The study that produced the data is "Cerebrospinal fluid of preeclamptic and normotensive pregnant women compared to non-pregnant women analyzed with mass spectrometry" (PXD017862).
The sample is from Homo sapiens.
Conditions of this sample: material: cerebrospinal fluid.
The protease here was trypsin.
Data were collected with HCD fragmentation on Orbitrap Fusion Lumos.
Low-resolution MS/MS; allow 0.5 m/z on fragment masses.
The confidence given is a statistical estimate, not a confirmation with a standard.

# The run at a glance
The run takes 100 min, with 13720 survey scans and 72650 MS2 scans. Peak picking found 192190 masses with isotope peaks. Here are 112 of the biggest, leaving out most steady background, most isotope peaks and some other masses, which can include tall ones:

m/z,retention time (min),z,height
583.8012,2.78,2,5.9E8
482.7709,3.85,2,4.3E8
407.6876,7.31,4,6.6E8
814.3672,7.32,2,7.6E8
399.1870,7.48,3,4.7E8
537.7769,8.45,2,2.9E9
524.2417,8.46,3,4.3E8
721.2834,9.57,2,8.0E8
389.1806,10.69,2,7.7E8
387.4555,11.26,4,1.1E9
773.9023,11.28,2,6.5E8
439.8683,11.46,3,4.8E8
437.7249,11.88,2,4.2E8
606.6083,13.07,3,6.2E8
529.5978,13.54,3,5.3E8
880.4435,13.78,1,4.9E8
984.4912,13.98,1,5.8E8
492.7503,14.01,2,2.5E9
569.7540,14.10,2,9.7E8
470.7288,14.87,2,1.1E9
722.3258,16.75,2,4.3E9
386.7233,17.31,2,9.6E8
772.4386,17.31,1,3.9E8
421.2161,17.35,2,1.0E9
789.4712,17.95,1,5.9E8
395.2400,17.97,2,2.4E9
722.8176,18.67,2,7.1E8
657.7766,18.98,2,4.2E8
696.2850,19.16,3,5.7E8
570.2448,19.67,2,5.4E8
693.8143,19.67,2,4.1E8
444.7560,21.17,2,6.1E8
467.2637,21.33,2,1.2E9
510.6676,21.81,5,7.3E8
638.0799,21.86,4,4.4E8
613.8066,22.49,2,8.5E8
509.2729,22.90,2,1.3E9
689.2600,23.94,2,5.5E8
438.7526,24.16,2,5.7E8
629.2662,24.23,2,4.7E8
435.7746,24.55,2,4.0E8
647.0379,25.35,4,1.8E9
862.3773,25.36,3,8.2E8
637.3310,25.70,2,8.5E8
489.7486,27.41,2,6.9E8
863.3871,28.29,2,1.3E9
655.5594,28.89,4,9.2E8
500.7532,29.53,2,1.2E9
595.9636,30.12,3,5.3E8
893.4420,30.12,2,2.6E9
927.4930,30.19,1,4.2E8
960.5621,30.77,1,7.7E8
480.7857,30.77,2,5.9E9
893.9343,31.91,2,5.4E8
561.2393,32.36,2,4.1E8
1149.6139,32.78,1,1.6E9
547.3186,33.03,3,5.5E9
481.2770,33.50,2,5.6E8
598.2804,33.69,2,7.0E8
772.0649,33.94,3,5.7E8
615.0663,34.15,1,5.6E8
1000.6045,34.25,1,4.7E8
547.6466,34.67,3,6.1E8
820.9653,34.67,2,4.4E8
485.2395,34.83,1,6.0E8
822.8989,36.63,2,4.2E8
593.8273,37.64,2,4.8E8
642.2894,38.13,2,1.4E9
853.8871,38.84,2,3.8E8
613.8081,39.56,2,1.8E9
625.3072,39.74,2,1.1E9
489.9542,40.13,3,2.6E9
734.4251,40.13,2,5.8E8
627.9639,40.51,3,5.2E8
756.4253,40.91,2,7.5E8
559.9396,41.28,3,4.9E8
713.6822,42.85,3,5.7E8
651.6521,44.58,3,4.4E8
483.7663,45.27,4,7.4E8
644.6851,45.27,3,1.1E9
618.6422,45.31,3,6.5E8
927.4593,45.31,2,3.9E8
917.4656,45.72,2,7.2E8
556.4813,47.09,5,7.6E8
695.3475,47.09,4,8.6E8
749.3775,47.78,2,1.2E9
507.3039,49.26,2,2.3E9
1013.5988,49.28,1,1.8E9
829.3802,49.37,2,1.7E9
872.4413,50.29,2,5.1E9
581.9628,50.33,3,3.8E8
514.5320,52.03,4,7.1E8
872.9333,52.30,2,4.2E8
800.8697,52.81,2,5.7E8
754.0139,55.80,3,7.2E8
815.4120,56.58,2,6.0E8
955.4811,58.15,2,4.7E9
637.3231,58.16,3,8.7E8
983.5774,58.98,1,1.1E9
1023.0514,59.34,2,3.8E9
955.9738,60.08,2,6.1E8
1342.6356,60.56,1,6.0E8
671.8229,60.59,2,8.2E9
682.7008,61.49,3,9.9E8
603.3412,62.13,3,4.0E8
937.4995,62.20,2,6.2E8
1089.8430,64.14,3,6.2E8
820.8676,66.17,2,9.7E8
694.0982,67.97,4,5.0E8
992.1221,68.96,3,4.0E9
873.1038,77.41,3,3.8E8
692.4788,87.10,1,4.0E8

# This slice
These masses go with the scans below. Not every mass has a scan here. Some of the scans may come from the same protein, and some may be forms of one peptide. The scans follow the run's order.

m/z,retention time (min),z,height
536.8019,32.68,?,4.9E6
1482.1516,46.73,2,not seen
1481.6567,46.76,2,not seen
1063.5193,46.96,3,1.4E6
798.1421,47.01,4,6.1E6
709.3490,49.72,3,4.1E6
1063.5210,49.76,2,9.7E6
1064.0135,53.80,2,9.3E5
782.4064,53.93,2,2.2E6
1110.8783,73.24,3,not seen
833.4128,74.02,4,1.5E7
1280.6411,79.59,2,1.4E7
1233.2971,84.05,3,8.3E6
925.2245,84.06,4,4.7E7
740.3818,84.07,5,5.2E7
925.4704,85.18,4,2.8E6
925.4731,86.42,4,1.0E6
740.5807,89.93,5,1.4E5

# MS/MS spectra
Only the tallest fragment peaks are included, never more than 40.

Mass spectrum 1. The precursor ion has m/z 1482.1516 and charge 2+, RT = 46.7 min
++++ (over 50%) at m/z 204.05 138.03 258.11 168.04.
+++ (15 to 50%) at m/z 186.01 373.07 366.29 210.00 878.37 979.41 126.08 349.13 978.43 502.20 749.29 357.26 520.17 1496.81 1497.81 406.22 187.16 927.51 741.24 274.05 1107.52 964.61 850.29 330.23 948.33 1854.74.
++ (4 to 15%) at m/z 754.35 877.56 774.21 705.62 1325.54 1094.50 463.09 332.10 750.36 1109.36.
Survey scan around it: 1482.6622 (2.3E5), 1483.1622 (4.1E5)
Proposed sequence: SVAVYGQYGGQPC(cam)VGN(deam)AFETQSC(cam)EPTR (70%) or SVAVYGQYGGQ(deam)PC(cam)VGNAFETQSC(cam)EPTR (20%)
Localization is not certain.
Protein: Complement component C7 (C7, P10643)
Labelled peaks for the leading candidate:
- y3, 373.07
- y6, 749.29
- y7, 877.56
- y8, 978.43
- y9, 1107.52
- y11, 1325.54
- y16^2, 927.51
- b3, 258.11
- b4, 357.26
- b5, 520.17
- b7, 705.62
- b8-H2O, 850.29
- b10-H2O, 964.61
- y4 or b5-H2O, 502.20
- y6 iso1, 750.36

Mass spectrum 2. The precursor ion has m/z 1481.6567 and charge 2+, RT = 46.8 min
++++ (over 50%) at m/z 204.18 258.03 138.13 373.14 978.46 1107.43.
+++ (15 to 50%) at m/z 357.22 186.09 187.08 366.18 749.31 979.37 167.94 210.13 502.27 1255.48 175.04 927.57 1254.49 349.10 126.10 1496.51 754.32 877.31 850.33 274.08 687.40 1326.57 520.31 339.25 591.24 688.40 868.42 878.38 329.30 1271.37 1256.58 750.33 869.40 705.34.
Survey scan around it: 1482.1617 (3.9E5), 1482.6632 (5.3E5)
Proposed sequence: SVAVYGQYGGQPC(cam)VGNAFETQSC(cam)EPTR (99%)
Protein: Complement component C7 (C7, P10643)
Labelled peaks:
- y1, 175.04
- y3, 373.14
- y6, 749.31
- y7, 877.31
- y8, 978.46
- y9, 1107.43
- y10, 1254.49
- y13, 1496.51
- b3, 258.03
- b4, 357.22
- b5, 520.31
- b7, 705.34
- b8, 868.42
- b4-H2O, 339.25
- b7-H2O, 687.40
- b8-H2O, 850.33
- a4, 329.30
- y4 or b5-H2O, 502.27
- y6 iso1, 750.33
- y8 iso1, 979.37

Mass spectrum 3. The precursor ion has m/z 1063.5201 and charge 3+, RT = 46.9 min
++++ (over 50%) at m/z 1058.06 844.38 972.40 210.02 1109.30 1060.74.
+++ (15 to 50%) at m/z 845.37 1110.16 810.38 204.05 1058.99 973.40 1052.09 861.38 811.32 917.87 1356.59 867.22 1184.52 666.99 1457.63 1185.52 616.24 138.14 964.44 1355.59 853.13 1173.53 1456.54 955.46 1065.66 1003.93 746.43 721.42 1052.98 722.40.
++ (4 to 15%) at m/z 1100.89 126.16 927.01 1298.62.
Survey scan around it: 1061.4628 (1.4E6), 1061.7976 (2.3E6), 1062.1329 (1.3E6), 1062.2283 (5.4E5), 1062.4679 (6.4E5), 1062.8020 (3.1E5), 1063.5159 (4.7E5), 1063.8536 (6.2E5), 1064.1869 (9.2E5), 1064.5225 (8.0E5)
Proposed sequence: RPSC(cam)DIDKPPPNIELTGNGYNELTGQFR (90%)
Protein: Complement component C7 (C7, P10643)
Labelled peaks:
- y6, 721.42
- y8, 964.44
- y10, 1184.52
- y11, 1298.62
- y12, 1355.59
- y13, 1456.54
- y19^2, 1060.74
- y20^2, 1109.30
- y21^2, 1173.53
- b5, 616.24
- b7, 844.38
- b8, 972.40
- b14^2, 810.38
- b15^2, 867.22
- b16^2, 917.87
- b23^3, 861.38
- b7 iso1, 845.37
- b8 iso1, 973.40

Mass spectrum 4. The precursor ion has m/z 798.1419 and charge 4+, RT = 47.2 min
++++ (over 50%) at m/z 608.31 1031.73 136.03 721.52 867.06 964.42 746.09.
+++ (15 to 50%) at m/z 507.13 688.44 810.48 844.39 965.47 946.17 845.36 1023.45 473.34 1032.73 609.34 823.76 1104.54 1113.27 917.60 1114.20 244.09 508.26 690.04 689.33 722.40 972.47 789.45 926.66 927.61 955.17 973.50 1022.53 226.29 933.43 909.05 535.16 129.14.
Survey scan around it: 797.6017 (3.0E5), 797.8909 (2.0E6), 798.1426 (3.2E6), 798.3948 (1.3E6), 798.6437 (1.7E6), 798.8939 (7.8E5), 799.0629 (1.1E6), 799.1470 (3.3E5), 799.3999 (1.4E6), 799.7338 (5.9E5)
Proposed sequence: RPSC(cam)DIDKPPPNIELTGNGYNELTGQFR as its M+1 isotope (85%) or something unlisted (15%)
Protein: Complement component C7 (C7, P10643)
Labelled peaks:
- y4, 507.13
- y5, 608.31
- y6, 721.52
- y8, 964.42
- b7, 844.39
- b8, 972.47
- b13^2, 746.09
- b14^2, 810.48
- b15^2, 867.06
- b16^2, 917.60
- b17^2, 946.17
- b19^2, 1031.73
- b19^3, 688.44
- b20^2, 1113.27
- b22^3, 823.76
- b19-H2O^2, 1022.53
- a1, 129.14
- immonium Y, 136.03
- y5 iso1, 609.34
- y6 iso1, 722.40
- y8 iso1, 965.47

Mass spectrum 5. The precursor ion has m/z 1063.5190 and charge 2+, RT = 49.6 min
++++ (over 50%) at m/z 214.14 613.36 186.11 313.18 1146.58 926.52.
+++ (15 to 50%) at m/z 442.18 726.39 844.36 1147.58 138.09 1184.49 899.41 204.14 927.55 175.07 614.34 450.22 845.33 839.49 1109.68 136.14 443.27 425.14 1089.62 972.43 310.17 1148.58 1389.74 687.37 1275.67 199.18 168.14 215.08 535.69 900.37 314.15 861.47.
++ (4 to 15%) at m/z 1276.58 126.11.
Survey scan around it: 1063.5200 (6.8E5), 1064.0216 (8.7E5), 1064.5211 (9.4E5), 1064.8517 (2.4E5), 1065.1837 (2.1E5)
Proposed sequence: NVVYTC(cam)NEGYSLIGNPVAR (99%)
Protein: Complement component C7 (C7, P10643)
Labelled peaks:
- y1, 175.07
- y4, 442.18
- y6, 613.36
- y7, 726.39
- y8, 839.49
- y9, 926.52
- y10, 1089.62
- y11, 1146.58
- y12, 1275.67
- y13, 1389.74
- b2, 214.14
- b3, 313.18
- y4-NH3, 425.14
- a2, 186.11
- immonium Y, 136.14
- y6 iso1, 614.34
- y9 iso1, 927.55
- y11 iso1, 1147.58
- y12 iso1, 1276.58

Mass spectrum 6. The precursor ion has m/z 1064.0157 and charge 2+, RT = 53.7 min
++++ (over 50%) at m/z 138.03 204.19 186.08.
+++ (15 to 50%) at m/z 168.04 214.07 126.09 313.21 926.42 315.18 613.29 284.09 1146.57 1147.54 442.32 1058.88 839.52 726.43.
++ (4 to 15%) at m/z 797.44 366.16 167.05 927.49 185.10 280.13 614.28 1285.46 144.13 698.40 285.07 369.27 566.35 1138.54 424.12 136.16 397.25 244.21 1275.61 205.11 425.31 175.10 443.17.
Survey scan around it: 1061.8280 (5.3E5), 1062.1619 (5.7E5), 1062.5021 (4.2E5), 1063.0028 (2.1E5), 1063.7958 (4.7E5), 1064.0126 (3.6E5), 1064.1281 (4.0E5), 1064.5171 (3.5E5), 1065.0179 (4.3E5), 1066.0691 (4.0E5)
Compared with scan 5, the neutral mass is about 0.99 Da heavier. Recurring here: scan 5's y1, y4, y6, y7, y8, y9, y11 and y12.
Proposed sequence: NVVYTC(cam)N(deam)EGYSLIGNPVAR (65%) or NVVYTC(cam)NEGYSLIGNPVAR as its M+1 isotope (15%) or something unlisted (20%)
Protein: Complement component C7 (C7, P10643)
Labelled peaks for the leading candidate:
- y1, 175.10
- y4, 442.32
- y6, 613.29
- y7, 726.43
- y8, 839.52
- y9, 926.42
- y11, 1146.57
- y12, 1275.61
- b2, 214.07
- b3, 313.21
- a2, 186.08
- immonium Y, 136.16
- y6 iso1, 614.28
- y9 iso1, 927.49
- y11 iso1, 1147.54

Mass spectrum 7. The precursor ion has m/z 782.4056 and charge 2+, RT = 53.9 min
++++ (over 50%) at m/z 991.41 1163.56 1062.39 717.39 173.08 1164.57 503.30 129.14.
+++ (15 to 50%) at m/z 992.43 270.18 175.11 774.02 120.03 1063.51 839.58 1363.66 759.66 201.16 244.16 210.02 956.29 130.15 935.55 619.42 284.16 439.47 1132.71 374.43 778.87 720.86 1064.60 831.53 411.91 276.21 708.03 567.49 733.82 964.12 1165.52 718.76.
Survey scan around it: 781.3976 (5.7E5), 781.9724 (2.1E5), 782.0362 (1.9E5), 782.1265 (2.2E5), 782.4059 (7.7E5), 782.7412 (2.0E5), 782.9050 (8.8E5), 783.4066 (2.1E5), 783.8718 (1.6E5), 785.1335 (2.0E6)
Proposed sequence: VTSLTAC(cam)LVDQ(deam)SLR (45%) or something unlisted (55%)
Protein: Thy-1 membrane glycoprotein (THY1, P04216), if the peptide is right
Labelled peaks:
- y1, 175.11
- y5, 619.42
- y7, 831.53
- y8, 991.41
- y9, 1062.39
- y10, 1163.56
- y12, 1363.66
- b2, 201.16
- a2, 173.08
- b3-H2O or y2-H2O, 270.18
- y8 iso1, 992.43
- y9 iso1, 1063.51
- y10 iso1, 1164.57

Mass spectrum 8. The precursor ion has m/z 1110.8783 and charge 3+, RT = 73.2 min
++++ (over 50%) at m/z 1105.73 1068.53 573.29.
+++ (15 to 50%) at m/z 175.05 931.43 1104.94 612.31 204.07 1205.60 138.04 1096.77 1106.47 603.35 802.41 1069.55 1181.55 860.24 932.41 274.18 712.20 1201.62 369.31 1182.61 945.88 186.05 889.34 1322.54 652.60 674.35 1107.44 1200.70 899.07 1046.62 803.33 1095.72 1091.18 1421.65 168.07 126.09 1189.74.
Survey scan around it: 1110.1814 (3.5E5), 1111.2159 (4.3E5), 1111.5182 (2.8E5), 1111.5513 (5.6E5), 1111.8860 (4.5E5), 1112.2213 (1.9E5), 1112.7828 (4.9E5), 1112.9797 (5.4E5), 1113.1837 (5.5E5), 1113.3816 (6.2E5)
Proposed sequence: RMPC(cam)AEDYLSVVLNQ(deam)LC(cam)VLHEKTPVSDR (25%) or RMPC(cam)AEDYLSVVLN(deam)QLC(cam)VLHEKTPVSDR (10%) or something unlisted (65%)
Localization is not certain.
Protein: Albumin (ALB, P02768), if the peptide is right
Labelled peaks for the leading candidate:
- y1, 175.05
- y5, 573.29
- y6, 674.35
- y7, 802.41
- y8, 931.43
- y9, 1068.53
- y10, 1181.55
- y15^2, 899.07
- b7, 860.24
- b10^2, 612.31
- b11, 1322.54
- b12, 1421.65
- b15^2, 889.34
- b16^2, 945.88
- b20^2, 1200.70
- parent-H2O^3, 1104.94
- y7 iso1, 803.33
- y8 iso1, 932.41
- y9 iso1, 1069.55
- y10 iso1, 1182.61

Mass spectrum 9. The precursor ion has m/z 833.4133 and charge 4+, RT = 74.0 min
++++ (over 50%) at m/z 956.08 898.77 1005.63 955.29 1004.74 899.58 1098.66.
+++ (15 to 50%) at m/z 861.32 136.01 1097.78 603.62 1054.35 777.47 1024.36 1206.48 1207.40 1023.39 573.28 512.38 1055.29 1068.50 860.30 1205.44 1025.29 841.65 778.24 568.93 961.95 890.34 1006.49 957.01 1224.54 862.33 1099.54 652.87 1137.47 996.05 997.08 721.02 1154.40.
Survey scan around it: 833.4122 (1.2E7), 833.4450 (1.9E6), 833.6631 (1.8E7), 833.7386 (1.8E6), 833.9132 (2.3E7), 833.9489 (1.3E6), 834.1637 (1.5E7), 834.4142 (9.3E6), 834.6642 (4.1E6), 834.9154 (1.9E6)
Proposed sequence: RMPC(cam)AEDYLSVVLN(deam)QLC(cam)VLHEKTPVSDR (10%) or R(cit)MPC(cam)AEDYLSVVLNQLC(cam)VLHEKTPVSDR (10%) or RMPC(cam)AEDYLSVVLNQ(deam)LC(cam)VLHEKTPVSDR (10%) or something unlisted (70%)
Localization is not certain.
Protein: Albumin (ALB, P02768), if the peptide is right
Labelled peaks for the leading candidate:
- y5, 573.28
- y9, 1068.50
- y12^2, 721.02
- y13^2, 777.47
- y14^2, 841.65
- y15^2, 898.77
- y16^2, 955.29
- y17^2, 1004.74
- y18^2, 1054.35
- y19^2, 1097.78
- y20^2, 1154.40
- b7, 860.30
- b8, 1023.39
- b8^2, 512.38
- b9^2, 568.93
- y17-H2O^2, 996.05
- b10-H2O, 1205.44
- b10-NH3, 1206.48
- immonium Y, 136.01
- b10-NH3 iso1, 1207.40

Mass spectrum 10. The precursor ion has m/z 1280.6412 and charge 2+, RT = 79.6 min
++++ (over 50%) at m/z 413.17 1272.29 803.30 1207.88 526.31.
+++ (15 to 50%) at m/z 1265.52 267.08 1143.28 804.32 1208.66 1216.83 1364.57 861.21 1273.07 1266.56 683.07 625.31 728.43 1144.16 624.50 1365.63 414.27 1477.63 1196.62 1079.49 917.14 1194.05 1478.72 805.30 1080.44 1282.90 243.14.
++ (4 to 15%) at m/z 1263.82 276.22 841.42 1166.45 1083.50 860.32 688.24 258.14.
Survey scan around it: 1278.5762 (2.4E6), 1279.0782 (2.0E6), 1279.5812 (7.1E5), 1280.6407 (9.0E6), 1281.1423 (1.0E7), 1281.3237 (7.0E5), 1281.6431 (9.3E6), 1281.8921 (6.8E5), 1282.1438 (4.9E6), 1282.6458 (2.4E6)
Proposed sequence: RMPCAEDYLSVVLNQLCVLHEK (99%)
Protein: Albumin (ALB, P02768)
Labelled peaks:
- y2, 276.22
- y3, 413.17
- y4, 526.31
- y5, 625.31
- y6, 728.43
- y7, 841.42
- y9, 1083.50
- y10, 1196.62
- b6, 688.24
- b7, 803.30
- b9, 1079.49
- b10, 1166.45
- b11, 1265.52
- b12, 1364.57
- b12^2, 683.07
- b13, 1477.63
- b15^2, 860.32
- b16^2, 917.14
- b20^2, 1143.28
- b21^2, 1207.88
- y2-H2O, 258.14
- y3 iso1, 414.27
- b7 iso1, 804.32
- b11 iso1, 1266.56
- b12 iso1, 1365.63
- b13 iso1, 1478.72

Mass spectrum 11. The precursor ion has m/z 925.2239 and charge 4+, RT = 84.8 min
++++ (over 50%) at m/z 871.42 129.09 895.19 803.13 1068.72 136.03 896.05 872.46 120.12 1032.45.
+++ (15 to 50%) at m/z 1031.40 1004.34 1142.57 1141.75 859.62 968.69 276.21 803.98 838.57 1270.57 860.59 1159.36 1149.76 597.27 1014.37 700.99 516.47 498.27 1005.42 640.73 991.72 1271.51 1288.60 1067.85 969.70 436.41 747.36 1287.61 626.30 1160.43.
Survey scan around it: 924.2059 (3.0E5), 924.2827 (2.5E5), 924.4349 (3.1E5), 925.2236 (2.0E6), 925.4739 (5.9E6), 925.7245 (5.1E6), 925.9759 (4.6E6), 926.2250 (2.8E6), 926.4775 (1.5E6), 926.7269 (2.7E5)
Proposed sequence: FKDLGEENFKALVLIAFAQYLQQC(cam)PFEDHVK (90%)
Protein: Albumin (ALB, P02768)
Labelled peaks:
- y4, 498.27
- y7, 871.42
- y7^2, 436.41
- y8, 1031.40
- y8^2, 516.47
- y9, 1159.36
- y10, 1287.61
- y11^2, 700.99
- y29^3, 1141.75
- b2, 276.21
- b14^2, 803.13
- b15^2, 859.62
- b16^2, 895.19
- b16^3, 597.27
- b17^2, 968.69
- b18^2, 1004.34
- b20^2, 1149.76
- y1-H2O, 129.09
- y8-NH3, 1014.37
- b27^3 or b19^2, 1067.85
- b22^2 or y10-NH3, 1270.57
- immonium F, 120.12
- immonium Y, 136.03
- y7 iso1, 872.46
- y9 iso1, 1160.43

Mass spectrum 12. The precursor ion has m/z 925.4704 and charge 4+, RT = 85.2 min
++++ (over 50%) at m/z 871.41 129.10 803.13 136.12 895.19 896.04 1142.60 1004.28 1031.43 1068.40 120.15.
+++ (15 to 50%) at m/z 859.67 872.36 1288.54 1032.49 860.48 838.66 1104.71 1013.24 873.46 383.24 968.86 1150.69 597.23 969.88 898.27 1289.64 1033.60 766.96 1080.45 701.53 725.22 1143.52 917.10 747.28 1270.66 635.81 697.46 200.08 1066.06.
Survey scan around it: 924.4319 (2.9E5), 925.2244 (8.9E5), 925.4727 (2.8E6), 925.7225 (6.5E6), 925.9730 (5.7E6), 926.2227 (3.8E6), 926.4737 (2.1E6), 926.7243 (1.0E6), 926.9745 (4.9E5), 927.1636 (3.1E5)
Against scan 11, the neutral mass is about 0.99 Da heavier. Recurring here: scan 11's b14^2, b15^2, b16^2, b16^3, b17^2, b18^2, y7 and y8.
Proposed sequence: FKDLGEENFKALVLIAFAQYLQ(deam)QC(cam)PFEDHVK (50%) or FKDLGEENFKALVLIAFAQYLQQ(deam)C(cam)PFEDHVK (30%) or FKDLGEENFKALVLIAFAQ(deam)YLQQC(cam)PFEDHVK (5%)
Localization is not certain.
Protein: Albumin (ALB, P02768)
Labelled peaks for the leading candidate:
- y3, 383.24
- y7, 871.41
- y8, 1031.43
- y10, 1288.54
- y11^2, 701.53
- y18^2, 1104.71
- y27^3, 1066.06
- b9, 1080.45
- b14^2, 803.13
- b15^2, 859.67
- b16^2, 895.19
- b16^3, 597.23
- b17^2, 968.86
- b18^2, 1004.28
- b19^2, 1068.40
- b20^3, 766.96
- b22^2, 1270.66
- y1-H2O, 129.10
- immonium F, 120.15
- immonium Y, 136.12
- y7 iso1, 872.36
- y8 iso1, 1032.49
- y10 iso1, 1289.64

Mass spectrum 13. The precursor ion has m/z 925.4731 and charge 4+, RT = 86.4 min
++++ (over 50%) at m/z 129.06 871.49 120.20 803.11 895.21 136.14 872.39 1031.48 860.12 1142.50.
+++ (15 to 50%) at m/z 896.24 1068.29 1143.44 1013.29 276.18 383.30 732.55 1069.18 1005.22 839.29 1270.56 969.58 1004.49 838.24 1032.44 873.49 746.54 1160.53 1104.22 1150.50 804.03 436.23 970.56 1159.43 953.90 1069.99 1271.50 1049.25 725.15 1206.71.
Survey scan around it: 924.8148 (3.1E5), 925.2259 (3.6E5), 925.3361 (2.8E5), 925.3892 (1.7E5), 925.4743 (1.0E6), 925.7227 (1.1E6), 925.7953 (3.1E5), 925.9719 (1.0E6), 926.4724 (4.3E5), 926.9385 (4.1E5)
Proposed sequence: FKDLGEEN(deam)FKALVLIAFAQYLQQC(cam)PFEDHVK (35%) or FKDLGEENFKALVLIAFAQYLQQC(cam)PFEDHVK as its M+1 isotope (25%) or FKDLGEENFKALVLIAFAQ(deam)YLQQC(cam)PFEDHVK (5%) or FKDLGEENFKALVLIAFAQYLQQ(deam)C(cam)PFEDHVK (5%) or something unlisted (30%)
Protein: Albumin (ALB, P02768), if the peptide is right
Labelled peaks for the leading candidate:
- y3, 383.30
- y7, 871.49
- y7^2, 436.23
- y8, 1031.48
- y9, 1159.43
- y18^2, 1104.22
- b2, 276.18
- b15^2, 860.12
- b18^2, 1004.49
- b20^2, 1150.50
- b21^2, 1206.71
- y1-H2O, 129.06
- b27^3 or b19^2, 1068.29
- b22^2 or y10-NH3, 1270.56
- immonium F, 120.20
- immonium Y, 136.14
- y7 iso1, 872.39
- y8 iso1, 1032.44

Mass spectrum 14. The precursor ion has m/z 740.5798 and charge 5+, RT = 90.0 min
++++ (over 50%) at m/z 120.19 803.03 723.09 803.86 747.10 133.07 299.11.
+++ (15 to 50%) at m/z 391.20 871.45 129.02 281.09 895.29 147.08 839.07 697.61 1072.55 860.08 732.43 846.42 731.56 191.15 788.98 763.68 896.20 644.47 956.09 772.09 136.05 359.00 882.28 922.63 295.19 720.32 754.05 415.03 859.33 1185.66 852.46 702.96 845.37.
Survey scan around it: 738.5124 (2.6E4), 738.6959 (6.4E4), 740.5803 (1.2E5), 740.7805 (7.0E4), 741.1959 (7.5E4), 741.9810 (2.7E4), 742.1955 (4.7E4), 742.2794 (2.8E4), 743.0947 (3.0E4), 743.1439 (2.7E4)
Proposed sequence: FKDLGEENFKALVLIAFAQYLQQC(cam)PFEDHVK as its M+1 isotope (55%) or FKDLGEEN(deam)FKALVLIAFAQYLQQC(cam)PFEDHVK (20%) or something unlisted (25%)
Protein: Albumin (ALB, P02768), if the peptide is right
Labelled peaks for the leading candidate:
- y1, 147.08
- y7, 871.45
- y10^2, 644.47
- y13^2, 846.42
- y14^2, 882.28
- y23^3, 922.63
- b3, 391.20
- b5^2, 281.09
- b14^2, 803.03
- b15^2, 859.33
- b16^2, 895.29
- y1-H2O, 129.02
- immonium F, 120.19
- immonium Y, 136.05

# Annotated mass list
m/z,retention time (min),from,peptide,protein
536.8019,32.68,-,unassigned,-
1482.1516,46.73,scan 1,SVAVYGQYGGQPC(cam)VGN(deam)AFETQSC(cam)EPTR (site uncertain),C7
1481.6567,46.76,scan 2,SVAVYGQYGGQPC(cam)VGNAFETQSC(cam)EPTR,C7
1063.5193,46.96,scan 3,RPSC(cam)DIDKPPPNIELTGNGYNELTGQFR,C7
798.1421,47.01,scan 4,RPSC(cam)DIDKPPPNIELTGNGYNELTGQFR as its M+1 isotope,C7
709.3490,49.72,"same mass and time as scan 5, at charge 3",NVVYTC(cam)NEGYSLIGNPVAR,C7
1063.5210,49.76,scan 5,NVVYTC(cam)NEGYSLIGNPVAR,C7
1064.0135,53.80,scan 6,NVVYTC(cam)N(deam)EGYSLIGNPVAR (modification uncertain),C7
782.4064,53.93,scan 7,VTSLTAC(cam)LVDQ(deam)SLR (only a guess),"THY1, if the peptide is right"
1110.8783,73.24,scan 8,RMPC(cam)AEDYLSVVLNQ(deam)LC(cam)VLHEKTPVSDR (only a guess),"ALB, if the peptide is right"
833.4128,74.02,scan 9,RMPC(cam)AEDYLSVVLN(deam)QLC(cam)VLHEKTPVSDR (only a guess),"ALB, if the peptide is right"
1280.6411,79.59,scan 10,RMPCAEDYLSVVLNQLCVLHEK,ALB
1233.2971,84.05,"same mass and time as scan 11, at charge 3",FKDLGEENFKALVLIAFAQYLQQC(cam)PFEDHVK,ALB
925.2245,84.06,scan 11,FKDLGEENFKALVLIAFAQYLQQC(cam)PFEDHVK,ALB
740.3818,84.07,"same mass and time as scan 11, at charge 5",FKDLGEENFKALVLIAFAQYLQQC(cam)PFEDHVK,ALB
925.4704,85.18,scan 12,FKDLGEENFKALVLIAFAQYLQ(deam)QC(cam)PFEDHVK (site uncertain),ALB
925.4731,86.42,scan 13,FKDLGEEN(deam)FKALVLIAFAQYLQQC(cam)PFEDHVK (only a guess),"ALB, if the peptide is right"
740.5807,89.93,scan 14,FKDLGEENFKALVLIAFAQYLQQC(cam)PFEDHVK as its M+1 isotope (uncertain),"ALB, if the peptide is right"

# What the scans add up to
- Scans 1, 2, 3, 4, 5 and 6: 3 peptides of Complement component C7 (C7, P10643). These scans cover residues 51-77, 125-152 and 594-612 of its 843 residues.
- Scans 10, 11 and 12: 2 peptides of Albumin (ALB, P02768). These scans cover residues 35-65 and 469-490 of its 609 residues. Scans 8, 9, 13 and 14 may belong here too.